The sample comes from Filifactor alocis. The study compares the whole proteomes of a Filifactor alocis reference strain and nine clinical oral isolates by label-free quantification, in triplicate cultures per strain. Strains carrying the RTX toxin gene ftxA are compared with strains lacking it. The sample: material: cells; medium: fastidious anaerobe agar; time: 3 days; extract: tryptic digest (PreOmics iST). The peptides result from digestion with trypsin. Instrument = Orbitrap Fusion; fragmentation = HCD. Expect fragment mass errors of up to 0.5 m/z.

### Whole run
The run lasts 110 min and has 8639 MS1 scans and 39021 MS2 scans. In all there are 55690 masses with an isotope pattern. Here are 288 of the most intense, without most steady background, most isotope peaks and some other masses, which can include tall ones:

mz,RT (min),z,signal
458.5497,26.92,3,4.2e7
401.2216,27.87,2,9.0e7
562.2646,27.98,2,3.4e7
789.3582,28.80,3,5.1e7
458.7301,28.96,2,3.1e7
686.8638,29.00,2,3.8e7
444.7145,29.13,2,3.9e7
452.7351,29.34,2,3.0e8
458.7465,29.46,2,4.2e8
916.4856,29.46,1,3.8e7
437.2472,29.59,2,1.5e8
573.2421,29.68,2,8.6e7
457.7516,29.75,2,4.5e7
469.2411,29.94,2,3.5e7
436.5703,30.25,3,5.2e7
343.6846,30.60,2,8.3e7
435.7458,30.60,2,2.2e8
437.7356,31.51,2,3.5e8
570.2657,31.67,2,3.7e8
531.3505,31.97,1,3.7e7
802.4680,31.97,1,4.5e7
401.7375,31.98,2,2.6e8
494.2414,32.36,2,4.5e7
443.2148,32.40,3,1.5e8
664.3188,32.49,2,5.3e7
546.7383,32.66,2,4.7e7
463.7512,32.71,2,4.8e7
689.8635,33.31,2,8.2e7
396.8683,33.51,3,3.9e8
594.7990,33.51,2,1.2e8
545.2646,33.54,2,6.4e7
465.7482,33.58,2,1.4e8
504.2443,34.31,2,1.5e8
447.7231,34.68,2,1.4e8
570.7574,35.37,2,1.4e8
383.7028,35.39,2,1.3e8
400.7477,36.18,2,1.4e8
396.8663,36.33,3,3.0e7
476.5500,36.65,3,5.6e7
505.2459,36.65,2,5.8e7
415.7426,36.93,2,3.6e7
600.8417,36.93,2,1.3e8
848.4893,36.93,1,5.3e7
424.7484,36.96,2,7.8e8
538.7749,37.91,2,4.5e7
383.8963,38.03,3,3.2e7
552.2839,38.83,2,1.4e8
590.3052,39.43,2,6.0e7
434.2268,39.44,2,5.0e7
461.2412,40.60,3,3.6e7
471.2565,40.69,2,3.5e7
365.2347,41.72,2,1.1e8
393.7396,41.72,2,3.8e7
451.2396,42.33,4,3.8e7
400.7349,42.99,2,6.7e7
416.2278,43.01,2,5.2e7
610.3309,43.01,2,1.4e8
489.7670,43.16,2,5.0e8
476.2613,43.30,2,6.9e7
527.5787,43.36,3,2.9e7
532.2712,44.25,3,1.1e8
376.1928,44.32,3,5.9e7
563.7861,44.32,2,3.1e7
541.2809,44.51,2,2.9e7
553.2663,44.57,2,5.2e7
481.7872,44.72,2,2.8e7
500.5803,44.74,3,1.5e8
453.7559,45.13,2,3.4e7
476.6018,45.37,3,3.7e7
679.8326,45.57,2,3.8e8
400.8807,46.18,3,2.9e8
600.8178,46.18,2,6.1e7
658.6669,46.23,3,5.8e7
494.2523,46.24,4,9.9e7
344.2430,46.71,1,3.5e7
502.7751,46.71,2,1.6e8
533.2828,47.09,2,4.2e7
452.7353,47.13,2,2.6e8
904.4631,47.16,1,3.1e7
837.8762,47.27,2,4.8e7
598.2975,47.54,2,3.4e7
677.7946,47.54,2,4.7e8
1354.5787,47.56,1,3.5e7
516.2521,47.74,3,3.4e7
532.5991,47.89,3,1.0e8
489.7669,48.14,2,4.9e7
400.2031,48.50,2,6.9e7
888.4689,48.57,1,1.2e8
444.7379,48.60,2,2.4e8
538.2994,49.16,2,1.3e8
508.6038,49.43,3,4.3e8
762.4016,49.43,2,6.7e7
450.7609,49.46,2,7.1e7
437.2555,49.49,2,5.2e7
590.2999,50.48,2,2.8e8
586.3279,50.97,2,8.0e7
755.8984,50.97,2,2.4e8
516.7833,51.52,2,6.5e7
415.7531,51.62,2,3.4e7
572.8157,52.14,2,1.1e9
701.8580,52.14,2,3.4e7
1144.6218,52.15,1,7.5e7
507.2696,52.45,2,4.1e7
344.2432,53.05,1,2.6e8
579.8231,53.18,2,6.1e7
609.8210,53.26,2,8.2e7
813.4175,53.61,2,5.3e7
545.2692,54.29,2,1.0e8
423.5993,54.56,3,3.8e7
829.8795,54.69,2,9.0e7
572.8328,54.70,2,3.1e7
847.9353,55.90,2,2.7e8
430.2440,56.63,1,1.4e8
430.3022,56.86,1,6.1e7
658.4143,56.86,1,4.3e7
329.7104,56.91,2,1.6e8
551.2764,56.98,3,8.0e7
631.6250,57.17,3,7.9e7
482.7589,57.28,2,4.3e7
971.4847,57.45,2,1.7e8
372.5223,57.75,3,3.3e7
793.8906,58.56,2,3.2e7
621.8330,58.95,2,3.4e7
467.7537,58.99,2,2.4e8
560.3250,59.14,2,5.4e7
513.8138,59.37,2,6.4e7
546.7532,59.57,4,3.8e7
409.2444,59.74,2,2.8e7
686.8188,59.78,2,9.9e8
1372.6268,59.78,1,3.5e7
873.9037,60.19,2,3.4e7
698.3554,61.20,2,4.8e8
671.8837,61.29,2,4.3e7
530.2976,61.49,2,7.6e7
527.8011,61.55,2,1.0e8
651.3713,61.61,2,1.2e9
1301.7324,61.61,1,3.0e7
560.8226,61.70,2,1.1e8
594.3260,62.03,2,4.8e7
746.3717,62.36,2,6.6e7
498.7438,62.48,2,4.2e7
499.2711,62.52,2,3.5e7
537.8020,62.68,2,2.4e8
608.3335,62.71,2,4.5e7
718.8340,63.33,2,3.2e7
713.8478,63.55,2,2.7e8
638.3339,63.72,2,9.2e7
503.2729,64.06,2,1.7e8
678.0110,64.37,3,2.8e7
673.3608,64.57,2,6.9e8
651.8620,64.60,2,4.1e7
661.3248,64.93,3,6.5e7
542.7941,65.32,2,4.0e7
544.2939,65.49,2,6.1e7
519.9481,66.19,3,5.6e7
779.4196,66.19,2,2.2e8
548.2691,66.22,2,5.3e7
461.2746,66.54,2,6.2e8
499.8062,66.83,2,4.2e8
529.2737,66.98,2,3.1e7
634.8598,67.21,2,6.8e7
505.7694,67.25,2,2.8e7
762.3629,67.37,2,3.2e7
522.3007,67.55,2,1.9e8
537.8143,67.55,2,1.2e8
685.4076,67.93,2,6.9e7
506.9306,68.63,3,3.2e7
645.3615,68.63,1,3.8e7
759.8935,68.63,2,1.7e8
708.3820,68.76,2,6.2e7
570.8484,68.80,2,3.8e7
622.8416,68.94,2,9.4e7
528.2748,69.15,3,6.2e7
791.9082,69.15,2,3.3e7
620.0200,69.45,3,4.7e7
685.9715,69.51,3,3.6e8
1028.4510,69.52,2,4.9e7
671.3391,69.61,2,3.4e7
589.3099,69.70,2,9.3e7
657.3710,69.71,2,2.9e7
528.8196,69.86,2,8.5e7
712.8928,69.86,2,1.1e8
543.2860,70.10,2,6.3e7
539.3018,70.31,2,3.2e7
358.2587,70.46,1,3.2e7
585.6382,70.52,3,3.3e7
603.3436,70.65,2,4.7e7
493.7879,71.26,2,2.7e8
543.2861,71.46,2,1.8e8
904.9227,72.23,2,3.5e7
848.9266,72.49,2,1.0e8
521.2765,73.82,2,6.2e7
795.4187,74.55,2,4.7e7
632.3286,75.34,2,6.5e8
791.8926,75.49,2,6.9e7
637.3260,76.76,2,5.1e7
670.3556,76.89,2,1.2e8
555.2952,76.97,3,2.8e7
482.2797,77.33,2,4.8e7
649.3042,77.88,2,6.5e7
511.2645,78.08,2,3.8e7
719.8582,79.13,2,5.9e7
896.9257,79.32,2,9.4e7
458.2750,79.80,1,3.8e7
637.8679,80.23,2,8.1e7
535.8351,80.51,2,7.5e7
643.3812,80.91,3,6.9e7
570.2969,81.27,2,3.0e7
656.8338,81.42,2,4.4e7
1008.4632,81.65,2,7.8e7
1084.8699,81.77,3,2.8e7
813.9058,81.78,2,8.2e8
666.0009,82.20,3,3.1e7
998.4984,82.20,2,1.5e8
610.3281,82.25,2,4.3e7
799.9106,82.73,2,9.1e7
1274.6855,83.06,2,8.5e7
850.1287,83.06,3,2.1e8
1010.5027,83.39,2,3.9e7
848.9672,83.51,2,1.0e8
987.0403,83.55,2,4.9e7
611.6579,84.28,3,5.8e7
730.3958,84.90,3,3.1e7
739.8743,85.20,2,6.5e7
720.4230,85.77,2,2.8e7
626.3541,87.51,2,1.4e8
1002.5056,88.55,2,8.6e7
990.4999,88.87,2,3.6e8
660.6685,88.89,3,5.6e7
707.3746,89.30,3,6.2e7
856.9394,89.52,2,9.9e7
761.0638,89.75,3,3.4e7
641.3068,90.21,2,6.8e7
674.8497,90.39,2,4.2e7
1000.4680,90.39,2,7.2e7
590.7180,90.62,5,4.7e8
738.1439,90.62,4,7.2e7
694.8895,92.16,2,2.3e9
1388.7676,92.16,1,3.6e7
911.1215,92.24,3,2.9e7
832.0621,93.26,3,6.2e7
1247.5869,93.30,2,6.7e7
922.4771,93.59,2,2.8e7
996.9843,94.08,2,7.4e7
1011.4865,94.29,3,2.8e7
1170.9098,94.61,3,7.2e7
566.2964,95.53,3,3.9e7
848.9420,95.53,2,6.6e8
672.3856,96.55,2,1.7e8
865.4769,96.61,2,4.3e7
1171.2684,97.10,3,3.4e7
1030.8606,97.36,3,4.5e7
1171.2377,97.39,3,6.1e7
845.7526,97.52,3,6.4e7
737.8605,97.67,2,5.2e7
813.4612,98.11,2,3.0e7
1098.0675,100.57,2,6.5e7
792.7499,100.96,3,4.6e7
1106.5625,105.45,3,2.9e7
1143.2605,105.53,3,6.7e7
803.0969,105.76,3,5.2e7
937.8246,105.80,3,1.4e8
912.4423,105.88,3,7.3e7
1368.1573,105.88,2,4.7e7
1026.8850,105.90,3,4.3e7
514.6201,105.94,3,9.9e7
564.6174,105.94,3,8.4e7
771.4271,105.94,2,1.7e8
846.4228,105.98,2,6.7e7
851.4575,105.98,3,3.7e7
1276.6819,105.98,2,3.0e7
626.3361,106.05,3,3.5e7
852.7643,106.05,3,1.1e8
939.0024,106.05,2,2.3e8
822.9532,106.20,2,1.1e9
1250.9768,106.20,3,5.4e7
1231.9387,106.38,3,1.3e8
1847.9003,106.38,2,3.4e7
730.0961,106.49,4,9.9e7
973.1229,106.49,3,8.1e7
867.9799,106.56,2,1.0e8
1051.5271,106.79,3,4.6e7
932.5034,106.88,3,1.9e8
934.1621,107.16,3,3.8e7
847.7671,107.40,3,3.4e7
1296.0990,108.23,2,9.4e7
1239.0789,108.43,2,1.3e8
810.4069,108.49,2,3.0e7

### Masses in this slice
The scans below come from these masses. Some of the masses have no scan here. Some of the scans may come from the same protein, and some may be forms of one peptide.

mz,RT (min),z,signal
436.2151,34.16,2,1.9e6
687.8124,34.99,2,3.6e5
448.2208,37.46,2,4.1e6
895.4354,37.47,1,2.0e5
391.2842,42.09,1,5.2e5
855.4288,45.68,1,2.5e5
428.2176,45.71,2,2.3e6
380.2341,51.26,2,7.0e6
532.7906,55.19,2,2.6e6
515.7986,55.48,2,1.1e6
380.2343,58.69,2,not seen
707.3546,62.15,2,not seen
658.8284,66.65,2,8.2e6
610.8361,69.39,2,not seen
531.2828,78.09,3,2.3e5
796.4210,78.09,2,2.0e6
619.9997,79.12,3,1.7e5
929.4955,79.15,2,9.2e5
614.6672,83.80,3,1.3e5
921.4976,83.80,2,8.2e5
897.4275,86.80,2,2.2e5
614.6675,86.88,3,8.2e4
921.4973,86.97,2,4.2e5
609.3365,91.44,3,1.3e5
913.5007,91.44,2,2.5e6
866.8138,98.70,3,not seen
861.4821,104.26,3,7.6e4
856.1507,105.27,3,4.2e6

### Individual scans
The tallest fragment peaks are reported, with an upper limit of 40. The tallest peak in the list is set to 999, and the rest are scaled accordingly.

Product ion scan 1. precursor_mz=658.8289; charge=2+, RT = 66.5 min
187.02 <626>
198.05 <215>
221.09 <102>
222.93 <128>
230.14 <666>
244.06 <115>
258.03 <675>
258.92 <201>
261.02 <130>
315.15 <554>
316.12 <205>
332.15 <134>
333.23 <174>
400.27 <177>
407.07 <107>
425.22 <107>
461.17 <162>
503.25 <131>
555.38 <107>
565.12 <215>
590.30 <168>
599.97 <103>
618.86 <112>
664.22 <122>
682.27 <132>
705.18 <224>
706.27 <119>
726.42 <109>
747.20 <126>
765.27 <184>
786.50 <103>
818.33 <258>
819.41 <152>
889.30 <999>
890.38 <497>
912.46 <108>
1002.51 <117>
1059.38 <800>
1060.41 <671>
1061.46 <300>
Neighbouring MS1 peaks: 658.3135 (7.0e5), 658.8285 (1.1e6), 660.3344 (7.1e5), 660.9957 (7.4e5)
Match: AWGIALDEEANK
Estimated confidence: confident
Alternatives: none
From: Acetate kinase (ackA, D6GU68)
Ions assigned: {"a2+": 230.14, "y2-NH3+": 244.06, "b2+": 258.03, "y2+": 261.02, "b3+": 315.15, "y3+": 332.15, "a4+": 400.27, "y4+": 461.17, "y5+": 590.30, "y6+": 705.18, "y6+ isotope": 706.27, "y7+": 818.33, "y7+ isotope": 819.41, "y8+": 889.30, "y8+ isotope": 890.38, "y9+": 1002.51, "y10+": 1059.38, "y10+ isotope": 1060.41}

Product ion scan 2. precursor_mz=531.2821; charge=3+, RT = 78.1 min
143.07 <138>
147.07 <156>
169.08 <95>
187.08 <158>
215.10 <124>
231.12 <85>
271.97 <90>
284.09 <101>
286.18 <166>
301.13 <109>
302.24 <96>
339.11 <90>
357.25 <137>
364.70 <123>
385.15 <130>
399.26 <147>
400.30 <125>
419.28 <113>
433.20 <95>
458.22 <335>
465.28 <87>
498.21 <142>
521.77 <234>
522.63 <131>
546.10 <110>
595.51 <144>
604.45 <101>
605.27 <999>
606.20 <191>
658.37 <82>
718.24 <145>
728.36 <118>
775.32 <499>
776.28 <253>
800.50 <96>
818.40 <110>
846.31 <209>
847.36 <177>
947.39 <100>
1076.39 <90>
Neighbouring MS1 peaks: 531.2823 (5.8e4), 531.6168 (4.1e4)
Match: VDGIIFTAGLGENSAK
Estimated confidence: confident
Alternatives: none
From: Acetate kinase (ackA, D6GU68)
Ions assigned: {"y1+": 147.07, "a2+": 187.08, "b2+": 215.10, "b3+": 271.97, "b4+": 385.15, "y4+": 419.28, "y10-H2O++": 465.28, "b5+": 498.21, "y12++": 604.45, "y6+": 605.27, "y6+ isotope": 606.20, "y7+": 718.24, "b7-H2O+": 728.36, "y8+": 775.32, "y8+ isotope": 776.28, "y9+": 846.31, "y10+": 947.39}

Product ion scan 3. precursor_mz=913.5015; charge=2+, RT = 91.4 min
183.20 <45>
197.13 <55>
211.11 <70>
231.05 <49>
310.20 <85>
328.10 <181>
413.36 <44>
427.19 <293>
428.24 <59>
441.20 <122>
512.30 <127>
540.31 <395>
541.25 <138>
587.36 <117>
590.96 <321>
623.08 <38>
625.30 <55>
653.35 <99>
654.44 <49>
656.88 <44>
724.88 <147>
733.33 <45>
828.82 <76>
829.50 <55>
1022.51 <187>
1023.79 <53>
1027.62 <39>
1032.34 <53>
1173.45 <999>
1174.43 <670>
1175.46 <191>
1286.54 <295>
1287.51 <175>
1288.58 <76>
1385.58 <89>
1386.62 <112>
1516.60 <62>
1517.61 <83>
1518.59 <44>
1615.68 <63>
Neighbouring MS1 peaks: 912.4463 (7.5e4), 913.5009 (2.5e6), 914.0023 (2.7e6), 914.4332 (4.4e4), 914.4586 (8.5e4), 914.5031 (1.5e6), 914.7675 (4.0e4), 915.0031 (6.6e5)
Match: IPVMVIPTNEELMIAR
Estimated confidence: fairly confident
Alternatives: none
From: Acetate kinase (ackA, D6GU68)
Ions assigned: {"a2+": 183.20, "b2+": 211.11, "b3+": 310.20, "a4+": 413.36, "b4+": 441.20, "a5+": 512.30, "b5+": 540.31, "b5+ isotope": 541.25, "y10++": 587.36, "a6+": 625.30, "b6+": 653.35, "b6+ isotope": 654.44, "b7-NH3+": 733.33, "y10+": 1173.45, "y10+ isotope": 1174.43, "y11+": 1286.54, "y11+ isotope": 1287.51, "y12+": 1385.58, "y13+": 1516.60, "y14+": 1615.68}

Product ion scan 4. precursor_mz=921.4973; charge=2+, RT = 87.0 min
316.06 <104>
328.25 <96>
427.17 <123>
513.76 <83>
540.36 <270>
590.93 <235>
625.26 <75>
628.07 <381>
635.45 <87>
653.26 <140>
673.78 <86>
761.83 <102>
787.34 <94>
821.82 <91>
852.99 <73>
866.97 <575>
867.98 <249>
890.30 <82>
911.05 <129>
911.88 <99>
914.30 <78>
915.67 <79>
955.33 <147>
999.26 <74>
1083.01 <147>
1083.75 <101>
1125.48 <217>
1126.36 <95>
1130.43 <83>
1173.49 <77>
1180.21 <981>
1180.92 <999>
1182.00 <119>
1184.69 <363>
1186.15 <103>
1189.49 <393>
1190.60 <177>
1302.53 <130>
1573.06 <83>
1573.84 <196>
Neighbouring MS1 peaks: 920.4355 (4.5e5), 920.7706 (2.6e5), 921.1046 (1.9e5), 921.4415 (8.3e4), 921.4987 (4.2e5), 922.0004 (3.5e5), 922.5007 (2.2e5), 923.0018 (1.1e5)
Compared with scan 3, this peptide measures about 15.99 Da heavier. Recurring here: that scan's b5+ and b6+. Shifted by that mass: scan 3's y10+ to 1189.49, y11+ to 1302.53.
Match: IPVMVIPTNEELM[Oxidation]IAR
Estimated confidence: tentative
Alternatives: none
From: Acetate kinase (ackA, D6GU68), if the peptide is right
Ions assigned: {"b5+": 540.36, "a6+": 625.26, "b6-H2O+": 635.45, "b6+": 653.26, "y10+": 1189.49, "y10+ isotope": 1190.60, "y11+": 1302.53}

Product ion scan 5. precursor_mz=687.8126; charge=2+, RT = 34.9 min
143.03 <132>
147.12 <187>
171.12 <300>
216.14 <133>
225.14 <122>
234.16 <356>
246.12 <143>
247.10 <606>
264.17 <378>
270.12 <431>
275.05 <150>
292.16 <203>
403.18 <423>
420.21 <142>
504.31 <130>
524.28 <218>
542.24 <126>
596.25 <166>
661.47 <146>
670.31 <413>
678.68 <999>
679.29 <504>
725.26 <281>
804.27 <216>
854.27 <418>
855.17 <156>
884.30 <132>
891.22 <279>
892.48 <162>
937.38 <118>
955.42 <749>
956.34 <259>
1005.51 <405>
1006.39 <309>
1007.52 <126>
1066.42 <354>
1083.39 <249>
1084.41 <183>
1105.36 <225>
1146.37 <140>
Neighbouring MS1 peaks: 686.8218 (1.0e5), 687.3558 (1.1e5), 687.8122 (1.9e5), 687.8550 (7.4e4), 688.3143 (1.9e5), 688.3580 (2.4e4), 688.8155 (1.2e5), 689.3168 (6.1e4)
Match: QYQTEENTFSK
Estimated confidence: confident
Alternatives: none
From: Isochorismatase family protein (HMPREF0389_00067, D6GR63)
Ions assigned: {"y1+": 147.12, "y2-H2O+": 216.14, "y2+": 234.16, "a2+": 264.17, "b2-NH3+": 275.05, "b2+": 292.16, "b3-NH3+": 403.18, "b3+": 420.21, "b4-NH3+": 504.31, "y9++": 542.24, "y5+": 596.25, "parent-H2O++": 678.68, "y6+": 725.26, "y7+": 854.27, "y7+ isotope": 855.17, "y8-H2O+": 937.38, "y8+": 955.42, "y8+ isotope": 956.34, "y9-NH3+": 1066.42, "y9+": 1083.39, "y9+ isotope": 1084.41}

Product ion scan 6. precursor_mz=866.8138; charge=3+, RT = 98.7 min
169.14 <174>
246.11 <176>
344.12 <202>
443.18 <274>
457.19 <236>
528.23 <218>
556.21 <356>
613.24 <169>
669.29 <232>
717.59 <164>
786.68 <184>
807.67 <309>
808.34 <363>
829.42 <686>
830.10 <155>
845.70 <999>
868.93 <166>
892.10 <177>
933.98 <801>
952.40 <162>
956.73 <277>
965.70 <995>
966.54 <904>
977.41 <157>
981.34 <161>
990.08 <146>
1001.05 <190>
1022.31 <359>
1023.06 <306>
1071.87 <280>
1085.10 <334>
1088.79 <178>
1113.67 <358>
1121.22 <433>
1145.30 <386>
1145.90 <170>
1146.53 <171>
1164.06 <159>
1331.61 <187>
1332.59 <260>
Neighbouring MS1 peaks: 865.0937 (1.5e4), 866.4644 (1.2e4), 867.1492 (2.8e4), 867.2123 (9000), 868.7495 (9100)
Match: IPVM[Oxidation]VIPTNEELM[Oxidation]IARDTLALVK
Estimated confidence: fairly confident
Alternatives: none
From: Acetate kinase (ackA, D6GU68)
Ions assigned: {"y2+": 246.11, "b4+": 457.19, "a5+": 528.23, "b5+": 556.21, "b6+": 669.29, "y22+++": 829.42, "y17++": 965.70, "b9+": 981.34, "y18++": 1022.31, "y19++": 1071.87, "b19++": 1085.10, "y20++": 1145.30}

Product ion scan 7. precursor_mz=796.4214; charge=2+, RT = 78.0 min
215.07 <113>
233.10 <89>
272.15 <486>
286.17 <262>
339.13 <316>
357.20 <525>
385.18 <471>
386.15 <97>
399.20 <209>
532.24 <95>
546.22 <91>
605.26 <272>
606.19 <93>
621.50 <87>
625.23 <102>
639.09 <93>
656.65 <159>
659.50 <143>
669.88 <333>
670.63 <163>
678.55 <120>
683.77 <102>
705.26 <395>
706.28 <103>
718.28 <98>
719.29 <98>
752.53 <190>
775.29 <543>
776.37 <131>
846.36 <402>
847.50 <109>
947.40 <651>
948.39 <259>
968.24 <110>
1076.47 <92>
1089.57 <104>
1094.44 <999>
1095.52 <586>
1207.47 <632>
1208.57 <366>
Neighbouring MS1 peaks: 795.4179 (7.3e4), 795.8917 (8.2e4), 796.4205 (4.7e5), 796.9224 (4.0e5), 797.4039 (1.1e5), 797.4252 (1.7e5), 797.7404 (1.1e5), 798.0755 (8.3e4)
Same neutral mass as scan 2, at another charge and at about the same time. The peaks in common include scan 2's b2+, b3+, b4+, y6+, y7+, y8+, y9+ and y10+.
Match: VDGIIFTAGLGENSAK
Estimated confidence: confident
Alternatives: none
From: Acetate kinase (ackA, D6GU68)
Ions assigned: {"b2+": 215.07, "b3+": 272.15, "b4+": 385.18, "b4+ isotope": 386.15, "y6+": 605.26, "y6+ isotope": 606.19, "y7+": 718.28, "y8+": 775.29, "y8+ isotope": 776.37, "y9+": 846.36, "y9+ isotope": 847.50, "y10+": 947.40, "y10+ isotope": 948.39, "y11-H2O+": 1076.47, "y11+": 1094.44, "y11+ isotope": 1095.52, "y12+": 1207.47, "y12+ isotope": 1208.57}

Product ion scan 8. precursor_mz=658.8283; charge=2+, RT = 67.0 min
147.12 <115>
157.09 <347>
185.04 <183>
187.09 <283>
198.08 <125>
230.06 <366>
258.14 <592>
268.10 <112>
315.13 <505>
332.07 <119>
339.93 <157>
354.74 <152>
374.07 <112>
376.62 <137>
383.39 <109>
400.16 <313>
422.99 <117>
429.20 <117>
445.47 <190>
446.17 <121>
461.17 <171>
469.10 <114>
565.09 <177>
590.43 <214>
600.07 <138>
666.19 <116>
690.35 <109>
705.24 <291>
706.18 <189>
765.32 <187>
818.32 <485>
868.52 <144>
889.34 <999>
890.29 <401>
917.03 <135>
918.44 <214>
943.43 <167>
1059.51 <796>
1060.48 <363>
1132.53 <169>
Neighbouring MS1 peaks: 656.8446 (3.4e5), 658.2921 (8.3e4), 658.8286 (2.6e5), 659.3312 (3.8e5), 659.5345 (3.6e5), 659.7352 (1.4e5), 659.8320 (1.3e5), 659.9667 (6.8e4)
The same precursor as scan 1 and at about the same time. The peaks in common include scan 1's b3+, y3+, y4+, y5+, y6+, y7+, y8+ and y10+.
Match: AWGIALDEEANK
Estimated confidence: confident
Alternatives: none
From: Acetate kinase (ackA, D6GU68)
Ions assigned: {"y1+": 147.12, "a2+": 230.06, "b2+": 258.14, "b3+": 315.13, "y3+": 332.07, "a4+": 400.16, "y8++": 445.47, "y4+": 461.17, "y5+": 590.43, "y6+": 705.24, "y7+": 818.32, "y8+": 889.34, "y8+ isotope": 890.29, "y10+": 1059.51, "y10+ isotope": 1060.48}

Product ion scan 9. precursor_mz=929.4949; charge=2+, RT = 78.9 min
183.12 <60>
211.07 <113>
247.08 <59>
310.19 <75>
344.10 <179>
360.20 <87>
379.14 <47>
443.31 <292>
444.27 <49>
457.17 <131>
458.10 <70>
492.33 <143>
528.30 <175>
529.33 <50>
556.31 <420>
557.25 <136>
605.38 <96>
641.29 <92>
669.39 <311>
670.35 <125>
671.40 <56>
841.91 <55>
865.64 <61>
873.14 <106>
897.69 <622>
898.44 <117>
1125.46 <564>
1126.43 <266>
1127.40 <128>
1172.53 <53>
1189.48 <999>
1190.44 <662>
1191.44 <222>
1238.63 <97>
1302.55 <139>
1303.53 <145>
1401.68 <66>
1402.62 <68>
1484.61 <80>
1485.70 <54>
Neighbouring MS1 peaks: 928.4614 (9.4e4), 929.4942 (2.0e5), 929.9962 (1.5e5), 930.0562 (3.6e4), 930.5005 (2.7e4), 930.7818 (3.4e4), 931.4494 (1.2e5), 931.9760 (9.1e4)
Relative to scan 6, this peptide measures about 740.44 Da lighter. Shared peaks include scan 6's b4+, b5+ and b6+.
Match: IPVM[Oxidation]VIPTNEELM[Oxidation]IAR
Estimated confidence: fairly confident
Alternatives: none
From: Acetate kinase (ackA, D6GU68)
Ions assigned: {"a2+": 183.12, "b2+": 211.07, "b3+": 310.19, "b4+": 457.17, "a5+": 528.30, "b5+": 556.31, "b5+ isotope": 557.25, "a6+": 641.29, "b6+": 669.39, "b6+ isotope": 670.35, "y15++": 873.14, "y10-NH3+": 1172.53, "y10+": 1189.48, "y10+ isotope": 1190.44, "y11+": 1302.55, "y12+": 1401.68, "y12+ isotope": 1402.62}

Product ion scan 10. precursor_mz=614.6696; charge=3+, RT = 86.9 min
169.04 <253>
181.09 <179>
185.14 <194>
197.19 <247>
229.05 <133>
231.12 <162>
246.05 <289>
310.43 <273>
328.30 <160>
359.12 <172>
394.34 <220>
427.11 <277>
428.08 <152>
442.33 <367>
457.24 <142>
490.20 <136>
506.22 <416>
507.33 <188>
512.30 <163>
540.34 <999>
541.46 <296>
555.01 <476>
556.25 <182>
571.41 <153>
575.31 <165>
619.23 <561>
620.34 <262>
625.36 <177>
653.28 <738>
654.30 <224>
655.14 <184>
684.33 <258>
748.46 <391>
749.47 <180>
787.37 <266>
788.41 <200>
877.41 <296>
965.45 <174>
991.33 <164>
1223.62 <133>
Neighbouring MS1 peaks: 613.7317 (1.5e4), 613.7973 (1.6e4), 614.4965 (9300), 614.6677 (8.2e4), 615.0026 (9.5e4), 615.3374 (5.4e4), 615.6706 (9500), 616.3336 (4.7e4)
Match: IPVMVIPTNEELM[Oxidation]IAR
Estimated confidence: confident
Alternatives: none
From: Acetate kinase (ackA, D6GU68)
Ions assigned: {"y2-NH3+": 229.05, "y2+": 246.05, "y5++ or b3+": 310.43, "y3+": 359.12, "y4+": 506.22, "y4+ isotope": 507.33, "a5+": 512.30, "b5+": 540.34, "b5+ isotope": 541.46, "y5+": 619.23, "y5+ isotope": 620.34, "a6+": 625.36, "b6+": 653.28, "b6+ isotope": 654.30, "y6+": 748.46, "y6+ isotope": 749.47, "y7+": 877.41, "b9+": 965.45, "y8+": 991.33, "b11+": 1223.62}

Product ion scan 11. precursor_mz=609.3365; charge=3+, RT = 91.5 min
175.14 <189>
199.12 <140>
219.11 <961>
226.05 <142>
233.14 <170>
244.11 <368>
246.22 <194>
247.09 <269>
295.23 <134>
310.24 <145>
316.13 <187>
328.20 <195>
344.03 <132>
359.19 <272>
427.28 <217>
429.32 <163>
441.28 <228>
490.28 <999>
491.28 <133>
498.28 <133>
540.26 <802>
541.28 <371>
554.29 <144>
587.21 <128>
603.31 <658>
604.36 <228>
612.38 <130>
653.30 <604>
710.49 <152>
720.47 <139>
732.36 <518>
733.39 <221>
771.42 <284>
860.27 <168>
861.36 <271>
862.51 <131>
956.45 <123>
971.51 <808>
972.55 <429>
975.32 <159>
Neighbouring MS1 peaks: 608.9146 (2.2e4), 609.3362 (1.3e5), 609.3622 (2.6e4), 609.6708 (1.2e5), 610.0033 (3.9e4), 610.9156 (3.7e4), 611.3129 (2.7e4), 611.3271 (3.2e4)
Same neutral mass as scan 3, at another charge and at about the same time. Recurring here: scan 3's b3+, b4+, b5+, b6+ and y10++.
Match: IPVMVIPTNEELMIAR
Estimated confidence: confident
Alternatives: none
From: Acetate kinase (ackA, D6GU68)
Ions assigned: {"y1+": 175.14, "y2+": 246.22, "b3+": 310.24, "y3+": 359.19, "b4+": 441.28, "y4+": 490.28, "y4+ isotope": 491.28, "b5+": 540.26, "b5+ isotope": 541.28, "y10++": 587.21, "y5+": 603.31, "y5+ isotope": 604.36, "b11++": 612.38, "b6+": 653.30, "y6+": 732.36, "y6+ isotope": 733.39, "y7+": 861.36, "y7+ isotope": 862.51, "y8+": 975.32}

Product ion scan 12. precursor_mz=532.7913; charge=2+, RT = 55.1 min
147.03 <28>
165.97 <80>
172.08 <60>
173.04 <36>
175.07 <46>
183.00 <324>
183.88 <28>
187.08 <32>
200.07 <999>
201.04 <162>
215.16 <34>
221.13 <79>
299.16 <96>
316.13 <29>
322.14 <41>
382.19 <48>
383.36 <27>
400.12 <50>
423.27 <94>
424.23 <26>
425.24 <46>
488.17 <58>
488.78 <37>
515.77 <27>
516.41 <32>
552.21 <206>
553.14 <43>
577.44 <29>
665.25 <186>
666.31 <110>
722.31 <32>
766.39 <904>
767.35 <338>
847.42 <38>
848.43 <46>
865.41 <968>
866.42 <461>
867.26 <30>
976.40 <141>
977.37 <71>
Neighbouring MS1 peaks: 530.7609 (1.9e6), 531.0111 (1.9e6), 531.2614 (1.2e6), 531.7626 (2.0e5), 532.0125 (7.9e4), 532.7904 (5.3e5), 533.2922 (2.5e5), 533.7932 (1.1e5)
Match: AQVTLETFR
Estimated confidence: confident
Alternatives: none
From: Acetate kinase (ackA, D6GU68)
Ions assigned: {"a2+": 172.08, "y1+": 175.07, "b2-NH3+": 183.00, "b2+": 200.07, "b3+": 299.16, "y2+": 322.14, "b4-H2O+": 382.19, "b4+": 400.12, "y3+": 423.27, "y3+ isotope": 424.23, "y4+": 552.21, "y4+ isotope": 553.14, "y5+": 665.25, "y6+": 766.39, "y6+ isotope": 767.35, "y7-H2O+": 847.42, "y7-NH3+": 848.43, "y7+": 865.41, "y7+ isotope": 866.42, "y8-NH3+": 976.40, "y8-NH3+ isotope": 977.37}

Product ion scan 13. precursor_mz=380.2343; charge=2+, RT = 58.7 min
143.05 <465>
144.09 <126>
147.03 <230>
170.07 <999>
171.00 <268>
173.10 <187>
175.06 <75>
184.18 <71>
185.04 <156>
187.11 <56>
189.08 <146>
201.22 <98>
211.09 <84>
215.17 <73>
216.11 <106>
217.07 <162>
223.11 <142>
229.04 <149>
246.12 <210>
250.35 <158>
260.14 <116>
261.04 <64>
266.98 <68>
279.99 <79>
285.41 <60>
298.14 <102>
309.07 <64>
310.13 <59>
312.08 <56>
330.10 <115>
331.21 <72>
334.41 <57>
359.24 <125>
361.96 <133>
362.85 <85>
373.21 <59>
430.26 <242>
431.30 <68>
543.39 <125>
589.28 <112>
Match: DTLALVK
Estimated confidence: confident
Alternatives: none
From: Acetate kinase (ackA, D6GU68)
Ions assigned: {"y1+": 147.03, "a2+": 189.08, "b2+": 217.07, "y2+": 246.12, "b3-H2O+": 312.08, "b3+": 330.10, "y3+": 359.24, "a4+": 373.21, "y4+": 430.26, "y4+ isotope": 431.30, "y5+": 543.39}

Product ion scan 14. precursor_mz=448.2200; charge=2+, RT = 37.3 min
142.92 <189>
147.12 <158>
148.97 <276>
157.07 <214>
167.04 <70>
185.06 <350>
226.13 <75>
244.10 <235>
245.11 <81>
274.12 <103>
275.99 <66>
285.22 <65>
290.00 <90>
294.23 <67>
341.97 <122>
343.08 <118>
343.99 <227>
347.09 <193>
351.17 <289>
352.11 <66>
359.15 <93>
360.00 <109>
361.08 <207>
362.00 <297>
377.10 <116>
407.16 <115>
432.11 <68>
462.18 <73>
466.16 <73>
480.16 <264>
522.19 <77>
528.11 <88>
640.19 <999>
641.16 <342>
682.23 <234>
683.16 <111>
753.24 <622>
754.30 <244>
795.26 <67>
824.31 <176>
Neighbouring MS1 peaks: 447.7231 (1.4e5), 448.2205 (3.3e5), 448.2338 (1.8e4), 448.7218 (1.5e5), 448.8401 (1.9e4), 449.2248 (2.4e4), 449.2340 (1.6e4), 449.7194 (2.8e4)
Match: AAIC[Carbamidomethyl]EGFK
Estimated confidence: confident
Alternatives: none
From: Acetate kinase (ackA, D6GU68)
Ions assigned: {"b2+": 142.92, "y1+": 147.12, "y2-H2O+": 275.99, "y2+": 294.23, "y3+": 351.17, "y3+ isotope": 352.11, "y6++": 377.10, "y4-H2O+": 462.18, "y4+": 480.16, "y5+": 640.19, "y5+ isotope": 641.16, "y6+": 753.24, "y6+ isotope": 754.30, "y7+": 824.31}

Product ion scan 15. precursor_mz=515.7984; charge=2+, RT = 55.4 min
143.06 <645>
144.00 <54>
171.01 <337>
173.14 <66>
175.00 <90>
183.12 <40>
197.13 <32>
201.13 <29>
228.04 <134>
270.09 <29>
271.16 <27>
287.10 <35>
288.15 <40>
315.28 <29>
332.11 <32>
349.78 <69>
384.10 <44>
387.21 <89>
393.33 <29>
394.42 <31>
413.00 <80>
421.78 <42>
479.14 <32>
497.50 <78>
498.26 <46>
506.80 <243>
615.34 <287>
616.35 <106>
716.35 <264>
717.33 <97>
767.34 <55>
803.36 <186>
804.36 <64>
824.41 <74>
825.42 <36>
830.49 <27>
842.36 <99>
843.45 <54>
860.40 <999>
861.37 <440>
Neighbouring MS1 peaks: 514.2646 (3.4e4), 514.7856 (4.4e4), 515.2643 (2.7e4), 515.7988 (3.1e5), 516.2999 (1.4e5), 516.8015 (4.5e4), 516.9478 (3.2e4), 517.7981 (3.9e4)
Match: GLGSTVEVLR
Estimated confidence: confident
Alternatives: none
From: Isochorismatase family protein (HMPREF0389_00067, D6GR63)
Ions assigned: {"a2+": 143.06, "b2+": 171.01, "y1+": 175.00, "b3+": 228.04, "y2-H2O+": 270.09, "a4+": 287.10, "y2+": 288.15, "y3+": 387.21, "parent-H2O++": 506.80, "y5+": 615.34, "y5+ isotope": 616.35, "y6+": 716.35, "y6+ isotope": 717.33, "y7+": 803.36, "y7+ isotope": 804.36, "y8-H2O+": 842.36, "y8+": 860.40, "y8+ isotope": 861.37}

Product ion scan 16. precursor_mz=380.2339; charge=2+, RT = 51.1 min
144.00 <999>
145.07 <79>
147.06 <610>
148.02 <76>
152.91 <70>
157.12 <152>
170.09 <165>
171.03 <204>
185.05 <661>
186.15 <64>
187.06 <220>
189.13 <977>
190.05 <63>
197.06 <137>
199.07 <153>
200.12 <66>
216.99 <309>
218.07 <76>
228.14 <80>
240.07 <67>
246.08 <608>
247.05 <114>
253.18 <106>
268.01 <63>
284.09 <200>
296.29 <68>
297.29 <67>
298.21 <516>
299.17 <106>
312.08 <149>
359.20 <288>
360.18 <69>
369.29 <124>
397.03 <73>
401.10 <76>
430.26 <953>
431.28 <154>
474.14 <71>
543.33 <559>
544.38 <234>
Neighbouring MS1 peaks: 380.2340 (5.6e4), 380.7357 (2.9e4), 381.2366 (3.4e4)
The same precursor as scan 13, but 8 min earlier. Recurring here: scan 13's b2+, y1+, y2+, y3+, y4+ and y5+.
Match: DTLALVK
Estimated confidence: confident
Alternatives: none
From: Acetate kinase (ackA, D6GU68)
Ions assigned: {"y1+": 147.06, "a2+": 189.13, "b2-H2O+": 199.07, "b2+": 216.99, "y2-H2O+": 228.14, "y2+": 246.08, "b3-H2O+": 312.08, "y3+": 359.20, "y3+ isotope": 360.18, "b4+": 401.10, "y4+": 430.26, "y4+ isotope": 431.28, "y5+": 543.33, "y5+ isotope": 544.38}

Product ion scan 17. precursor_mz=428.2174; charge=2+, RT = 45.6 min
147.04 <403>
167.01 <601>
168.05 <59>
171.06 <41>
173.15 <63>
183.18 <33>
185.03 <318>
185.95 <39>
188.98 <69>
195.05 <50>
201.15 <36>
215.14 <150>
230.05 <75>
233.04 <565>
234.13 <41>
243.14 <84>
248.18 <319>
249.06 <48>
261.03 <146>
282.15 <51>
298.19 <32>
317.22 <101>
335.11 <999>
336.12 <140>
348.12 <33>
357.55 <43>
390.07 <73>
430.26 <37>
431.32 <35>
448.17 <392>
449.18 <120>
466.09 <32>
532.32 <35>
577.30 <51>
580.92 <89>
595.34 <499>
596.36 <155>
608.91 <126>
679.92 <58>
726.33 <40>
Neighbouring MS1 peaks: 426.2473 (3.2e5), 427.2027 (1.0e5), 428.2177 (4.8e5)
Match: EMFISTK
Estimated confidence: confident
Alternatives: none
From: Acetate kinase (ackA, D6GU68)
Ions assigned: {"y1+": 147.04, "y2-H2O+": 230.05, "a2+": 233.04, "b2-H2O+": 243.14, "y2+": 248.18, "b2+": 261.03, "y5++": 298.19, "y3-H2O+": 317.22, "y3+": 335.11, "b3-H2O+": 390.07, "y4-H2O+": 430.26, "y4+": 448.17, "y4+ isotope": 449.18, "y5-H2O+": 577.30, "y5+": 595.34, "y5+ isotope": 596.36, "y6+": 726.33}

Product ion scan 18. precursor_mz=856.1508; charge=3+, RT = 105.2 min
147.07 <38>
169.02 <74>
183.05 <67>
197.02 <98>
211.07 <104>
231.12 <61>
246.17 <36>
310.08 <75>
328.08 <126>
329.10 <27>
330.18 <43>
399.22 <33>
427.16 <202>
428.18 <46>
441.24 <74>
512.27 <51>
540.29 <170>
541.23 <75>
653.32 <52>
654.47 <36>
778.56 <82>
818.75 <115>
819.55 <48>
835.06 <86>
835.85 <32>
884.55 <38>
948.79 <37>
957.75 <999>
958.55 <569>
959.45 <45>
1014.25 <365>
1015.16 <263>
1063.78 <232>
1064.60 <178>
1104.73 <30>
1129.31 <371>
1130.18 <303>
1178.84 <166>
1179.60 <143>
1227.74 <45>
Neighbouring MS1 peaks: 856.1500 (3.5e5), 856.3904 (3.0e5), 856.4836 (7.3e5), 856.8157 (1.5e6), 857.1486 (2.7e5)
Against scan 6, the neutral mass is about 31.99 Da lighter. Shared peaks include scan 6's y2+. Shifted by that mass, divided by the ion's charge: scan 6's y20++ to 1129.31, y22+++ to 818.75.
Match: IPVMVIPTNEELMIARDTLALVK
Estimated confidence: fairly confident
Alternatives: none
From: Acetate kinase (ackA, D6GU68)
Ions assigned: {"y1+": 147.07, "a2+": 183.05, "b2+": 211.07, "y2+": 246.17, "b3+": 310.08, "b4+": 441.24, "a5+": 512.27, "b5+": 540.29, "b5+ isotope": 541.23, "b6+": 653.32, "y22+++": 818.75, "y17++": 957.75, "y18++": 1014.25, "y19++": 1063.78, "b20++": 1104.73, "y20++": 1129.31, "y21++": 1178.84}

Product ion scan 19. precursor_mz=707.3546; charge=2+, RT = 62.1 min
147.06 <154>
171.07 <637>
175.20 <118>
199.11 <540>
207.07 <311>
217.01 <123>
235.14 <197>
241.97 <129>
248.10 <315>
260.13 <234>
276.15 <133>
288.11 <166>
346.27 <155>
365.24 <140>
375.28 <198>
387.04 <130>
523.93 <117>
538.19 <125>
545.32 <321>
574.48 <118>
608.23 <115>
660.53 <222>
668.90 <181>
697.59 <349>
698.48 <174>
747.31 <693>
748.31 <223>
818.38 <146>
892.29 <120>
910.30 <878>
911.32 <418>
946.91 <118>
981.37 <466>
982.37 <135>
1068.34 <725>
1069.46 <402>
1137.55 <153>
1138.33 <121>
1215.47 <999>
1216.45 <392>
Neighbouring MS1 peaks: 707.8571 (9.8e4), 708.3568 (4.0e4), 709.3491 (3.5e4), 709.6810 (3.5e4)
Match: VVFSAYSDIQER
Estimated confidence: confident
Alternatives: none
From: Isochorismatase family protein (HMPREF0389_00067, D6GR63)
Ions assigned: {"a2+": 171.07, "y1+": 175.20, "b2+": 199.11, "b3+": 346.27, "y6-H2O++": 365.24, "y4+": 545.32, "y10++": 608.23, "y5+": 660.53, "y6+": 747.31, "y6+ isotope": 748.31, "y7-H2O+": 892.29, "y7+": 910.30, "y7+ isotope": 911.32, "y8+": 981.37, "y9+": 1068.34, "y9+ isotope": 1069.46, "y10+": 1215.47, "y10+ isotope": 1216.45}

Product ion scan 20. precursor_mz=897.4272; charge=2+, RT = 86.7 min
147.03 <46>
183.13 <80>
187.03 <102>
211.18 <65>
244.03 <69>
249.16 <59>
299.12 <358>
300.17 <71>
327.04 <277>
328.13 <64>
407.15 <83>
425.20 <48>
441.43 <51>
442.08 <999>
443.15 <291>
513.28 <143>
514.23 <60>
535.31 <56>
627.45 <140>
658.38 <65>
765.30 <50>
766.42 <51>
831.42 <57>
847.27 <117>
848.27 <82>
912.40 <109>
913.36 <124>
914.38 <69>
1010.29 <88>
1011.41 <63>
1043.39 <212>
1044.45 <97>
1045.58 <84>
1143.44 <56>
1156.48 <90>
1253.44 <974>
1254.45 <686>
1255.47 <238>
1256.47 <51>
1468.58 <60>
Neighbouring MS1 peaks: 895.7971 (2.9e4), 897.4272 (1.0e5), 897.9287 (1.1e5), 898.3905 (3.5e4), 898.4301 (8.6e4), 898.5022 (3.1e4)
Match: YYDVPIMFTEQYPK
Estimated confidence: confident
Alternatives: none
From: Isochorismatase family protein (HMPREF0389_00067, D6GR63)
Ions assigned: {"y1+": 147.03, "y2+": 244.03, "a2+": 299.12, "b2+": 327.04, "y3+": 407.15, "b3+": 442.08, "b3+ isotope": 443.15, "y8-H2O++ or a4+": 513.28, "y4+": 535.31, "y10++": 627.45, "y6+": 765.30, "y7+": 912.40, "y8+": 1043.39, "y8+ isotope": 1044.45, "y9+": 1156.48, "y10+": 1253.44, "y10+ isotope": 1254.45}

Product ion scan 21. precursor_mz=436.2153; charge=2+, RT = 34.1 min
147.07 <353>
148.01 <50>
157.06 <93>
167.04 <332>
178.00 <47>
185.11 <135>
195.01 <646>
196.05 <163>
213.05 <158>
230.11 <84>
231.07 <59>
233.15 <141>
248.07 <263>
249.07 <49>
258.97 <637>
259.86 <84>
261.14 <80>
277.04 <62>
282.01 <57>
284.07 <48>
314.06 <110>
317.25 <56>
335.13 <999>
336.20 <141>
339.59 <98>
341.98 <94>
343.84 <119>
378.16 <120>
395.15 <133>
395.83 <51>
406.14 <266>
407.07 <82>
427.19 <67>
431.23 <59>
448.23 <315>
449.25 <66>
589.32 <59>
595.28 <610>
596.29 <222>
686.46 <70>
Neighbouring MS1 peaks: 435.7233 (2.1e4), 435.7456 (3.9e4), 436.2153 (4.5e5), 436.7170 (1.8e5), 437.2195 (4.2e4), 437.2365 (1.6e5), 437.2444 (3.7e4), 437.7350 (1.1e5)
Compared with scan 17, the neutral mass is about 16.00 Da heavier. Shared peaks include scan 17's y1+, y2+, y3+, y4+ and y5+. Shifted by that mass: that scan's b2+ to 277.04.
Match: EM[Oxidation]FISTK
Estimated confidence: confident
Alternatives: none
From: Acetate kinase (ackA, D6GU68)
Ions assigned: {"y1+": 147.07, "y2-H2O+": 230.11, "y2+": 248.07, "b2-H2O+": 258.97, "b2+": 277.04, "y3-H2O+": 317.25, "y3+": 335.13, "b3-H2O+": 406.14, "b3-H2O+ isotope": 407.07, "parent-H2O++": 427.19, "y4-NH3+": 431.23, "y4+": 448.23, "y4+ isotope": 449.25, "y5+": 595.28, "y5+ isotope": 596.29}

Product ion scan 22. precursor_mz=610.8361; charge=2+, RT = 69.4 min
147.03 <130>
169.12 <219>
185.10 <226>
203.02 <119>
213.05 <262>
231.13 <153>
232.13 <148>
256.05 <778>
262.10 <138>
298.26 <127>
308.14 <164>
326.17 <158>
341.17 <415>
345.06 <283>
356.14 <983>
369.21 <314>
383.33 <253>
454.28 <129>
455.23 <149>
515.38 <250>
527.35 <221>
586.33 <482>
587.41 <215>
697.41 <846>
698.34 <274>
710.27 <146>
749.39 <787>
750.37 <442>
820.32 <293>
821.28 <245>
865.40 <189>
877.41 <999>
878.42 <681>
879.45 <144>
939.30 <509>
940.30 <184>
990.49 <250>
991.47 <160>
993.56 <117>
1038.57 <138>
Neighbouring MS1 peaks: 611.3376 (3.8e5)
Match: ETIGAYAAVLGR
Estimated confidence: confident
Alternatives: none
From: Acetate kinase (ackA, D6GU68)
Ions assigned: {"a2+": 203.02, "b2-H2O+": 213.05, "b2+": 231.13, "b3-H2O+": 326.17, "y3+": 345.06, "b5-H2O+": 454.28, "y5+": 515.38, "y6+": 586.33, "y6+ isotope": 587.41, "y7+": 749.39, "y7+ isotope": 750.37, "y8+": 820.32, "y9+": 877.41, "y9+ isotope": 878.42, "y10+": 990.49, "y10+ isotope": 991.47}

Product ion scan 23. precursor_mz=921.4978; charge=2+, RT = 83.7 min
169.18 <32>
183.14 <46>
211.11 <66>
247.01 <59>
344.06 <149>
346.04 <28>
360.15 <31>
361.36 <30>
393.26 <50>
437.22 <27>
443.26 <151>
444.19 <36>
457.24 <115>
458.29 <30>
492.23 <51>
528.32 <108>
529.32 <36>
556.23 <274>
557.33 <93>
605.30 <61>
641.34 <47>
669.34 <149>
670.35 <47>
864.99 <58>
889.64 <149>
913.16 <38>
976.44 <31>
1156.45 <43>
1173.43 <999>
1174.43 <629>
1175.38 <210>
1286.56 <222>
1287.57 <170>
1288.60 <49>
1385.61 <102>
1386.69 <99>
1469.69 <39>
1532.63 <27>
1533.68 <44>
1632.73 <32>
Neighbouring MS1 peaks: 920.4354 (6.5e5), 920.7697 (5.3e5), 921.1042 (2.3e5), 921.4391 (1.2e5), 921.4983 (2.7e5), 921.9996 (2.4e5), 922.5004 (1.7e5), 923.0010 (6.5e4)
Compared with scan 9, this peptide measures about 15.99 Da lighter. Shared peaks include scan 9's b2+, b4+, b5+ and b6+. Moved by the same mass, divided by the ion's charge: scan 9's y10+ to 1173.43, y11+ to 1286.56, y12+ to 1385.61, y15++ to 864.99.
Match: IPVM[Oxidation]VIPTNEELMIAR
Estimated confidence: fairly confident
Alternatives: none
From: Acetate kinase (ackA, D6GU68)
Ions assigned: {"a2+": 183.14, "b2+": 211.11, "b4+": 457.24, "b4+ isotope": 458.29, "a5+": 528.32, "b5+": 556.23, "b5+ isotope": 557.33, "a6+": 641.34, "b6+": 669.34, "b6+ isotope": 670.35, "y15++": 864.99, "y10-NH3+": 1156.45, "y10+": 1173.43, "y10+ isotope": 1174.43, "y11+": 1286.56, "y11+ isotope": 1287.57, "y12+": 1385.61, "y12+ isotope": 1386.69, "y13+": 1532.63}

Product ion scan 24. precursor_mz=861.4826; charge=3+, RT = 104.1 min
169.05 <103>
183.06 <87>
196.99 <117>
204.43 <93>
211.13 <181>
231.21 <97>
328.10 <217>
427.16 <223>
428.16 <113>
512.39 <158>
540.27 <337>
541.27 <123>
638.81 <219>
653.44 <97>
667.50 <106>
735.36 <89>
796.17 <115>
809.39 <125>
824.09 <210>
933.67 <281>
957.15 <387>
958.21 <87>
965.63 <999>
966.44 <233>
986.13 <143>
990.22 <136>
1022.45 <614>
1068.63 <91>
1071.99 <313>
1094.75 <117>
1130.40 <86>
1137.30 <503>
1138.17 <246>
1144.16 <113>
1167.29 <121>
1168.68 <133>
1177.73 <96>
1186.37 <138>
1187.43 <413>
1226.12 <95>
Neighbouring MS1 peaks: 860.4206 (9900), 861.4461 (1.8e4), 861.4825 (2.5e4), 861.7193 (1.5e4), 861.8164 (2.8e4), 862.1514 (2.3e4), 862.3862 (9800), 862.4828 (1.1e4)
Compared with scan 6, this peptide measures about 15.99 Da lighter. Recurring here: scan 6's y18++ and y19++. Shifted by that mass, divided by the ion's charge: scan 6's b5+ to 540.27, b6+ to 653.44, y20++ to 1137.30, y22+++ to 824.09.
Match: IPVMVIPTNEELM[Oxidation]IARDTLALVK
Estimated confidence: fairly confident
Alternatives: none
From: Acetate kinase (ackA, D6GU68)
Ions assigned: {"a2+": 183.06, "b2+": 211.13, "a5+": 512.39, "b5+": 540.27, "b5+ isotope": 541.27, "b6+": 653.44, "y14++": 809.39, "y22+++": 824.09, "b9+ or y17++": 965.63, "y18++": 1022.45, "y19++": 1071.99, "b10+": 1094.75, "y20++": 1137.30, "y21-H2O++": 1177.73, "y22-H2O++": 1226.12}

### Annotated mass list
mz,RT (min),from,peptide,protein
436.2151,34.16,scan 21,EM[Oxidation]FISTK,ackA
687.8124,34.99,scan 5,QYQTEENTFSK,Isochorismatase family protein (D6GR63)
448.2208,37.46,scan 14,AAIC[Carbamidomethyl]EGFK,ackA
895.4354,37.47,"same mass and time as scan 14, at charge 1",AAIC[Carbamidomethyl]EGFK,ackA
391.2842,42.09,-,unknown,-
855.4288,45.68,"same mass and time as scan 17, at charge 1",EMFISTK,ackA
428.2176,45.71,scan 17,EMFISTK,ackA
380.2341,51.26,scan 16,DTLALVK,ackA
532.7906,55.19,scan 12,AQVTLETFR,ackA
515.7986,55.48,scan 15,GLGSTVEVLR,Isochorismatase family protein (D6GR63)
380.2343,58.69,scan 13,DTLALVK,ackA
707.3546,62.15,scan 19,VVFSAYSDIQER,Isochorismatase family protein (D6GR63)
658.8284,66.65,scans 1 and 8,AWGIALDEEANK,ackA
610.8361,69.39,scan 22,ETIGAYAAVLGR,ackA
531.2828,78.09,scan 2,VDGIIFTAGLGENSAK,ackA
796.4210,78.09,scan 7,VDGIIFTAGLGENSAK,ackA
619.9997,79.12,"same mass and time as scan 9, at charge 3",IPVM[Oxidation]VIPTNEELM[Oxidation]IAR,ackA
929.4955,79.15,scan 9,IPVM[Oxidation]VIPTNEELM[Oxidation]IAR,ackA
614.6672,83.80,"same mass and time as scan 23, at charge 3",IPVM[Oxidation]VIPTNEELMIAR,ackA
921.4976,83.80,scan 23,IPVM[Oxidation]VIPTNEELMIAR,ackA
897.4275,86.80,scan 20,YYDVPIMFTEQYPK,Isochorismatase family protein (D6GR63)
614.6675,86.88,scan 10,IPVMVIPTNEELM[Oxidation]IAR,ackA
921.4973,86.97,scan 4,IPVMVIPTNEELM[Oxidation]IAR (uncertain),"ackA, if the peptide is right"
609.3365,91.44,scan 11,IPVMVIPTNEELMIAR,ackA
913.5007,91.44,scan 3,IPVMVIPTNEELMIAR,ackA
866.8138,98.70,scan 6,IPVM[Oxidation]VIPTNEELM[Oxidation]IARDTLALVK,ackA
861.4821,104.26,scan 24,IPVMVIPTNEELM[Oxidation]IARDTLALVK,ackA
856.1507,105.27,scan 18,IPVMVIPTNEELMIARDTLALVK,ackA

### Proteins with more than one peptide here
- Scans 1, 2, 3, 6, 7, 8, 9, 10, 11, 12, 13, 14, 16, 17, 18, 21, 22, 23 and 24: 9 peptides of Acetate kinase (ackA, D6GU68). These scans cover residues 298-306, 311-338, 341-360, 365-371 and 375-397 of its 397 residues. Scan 4 may belong here too.
- Scans 5, 15, 19 and 20: 4 peptides of Isochorismatase family protein (HMPREF0389_00067, D6GR63). These scans cover residues 42-88 of its 178 residues.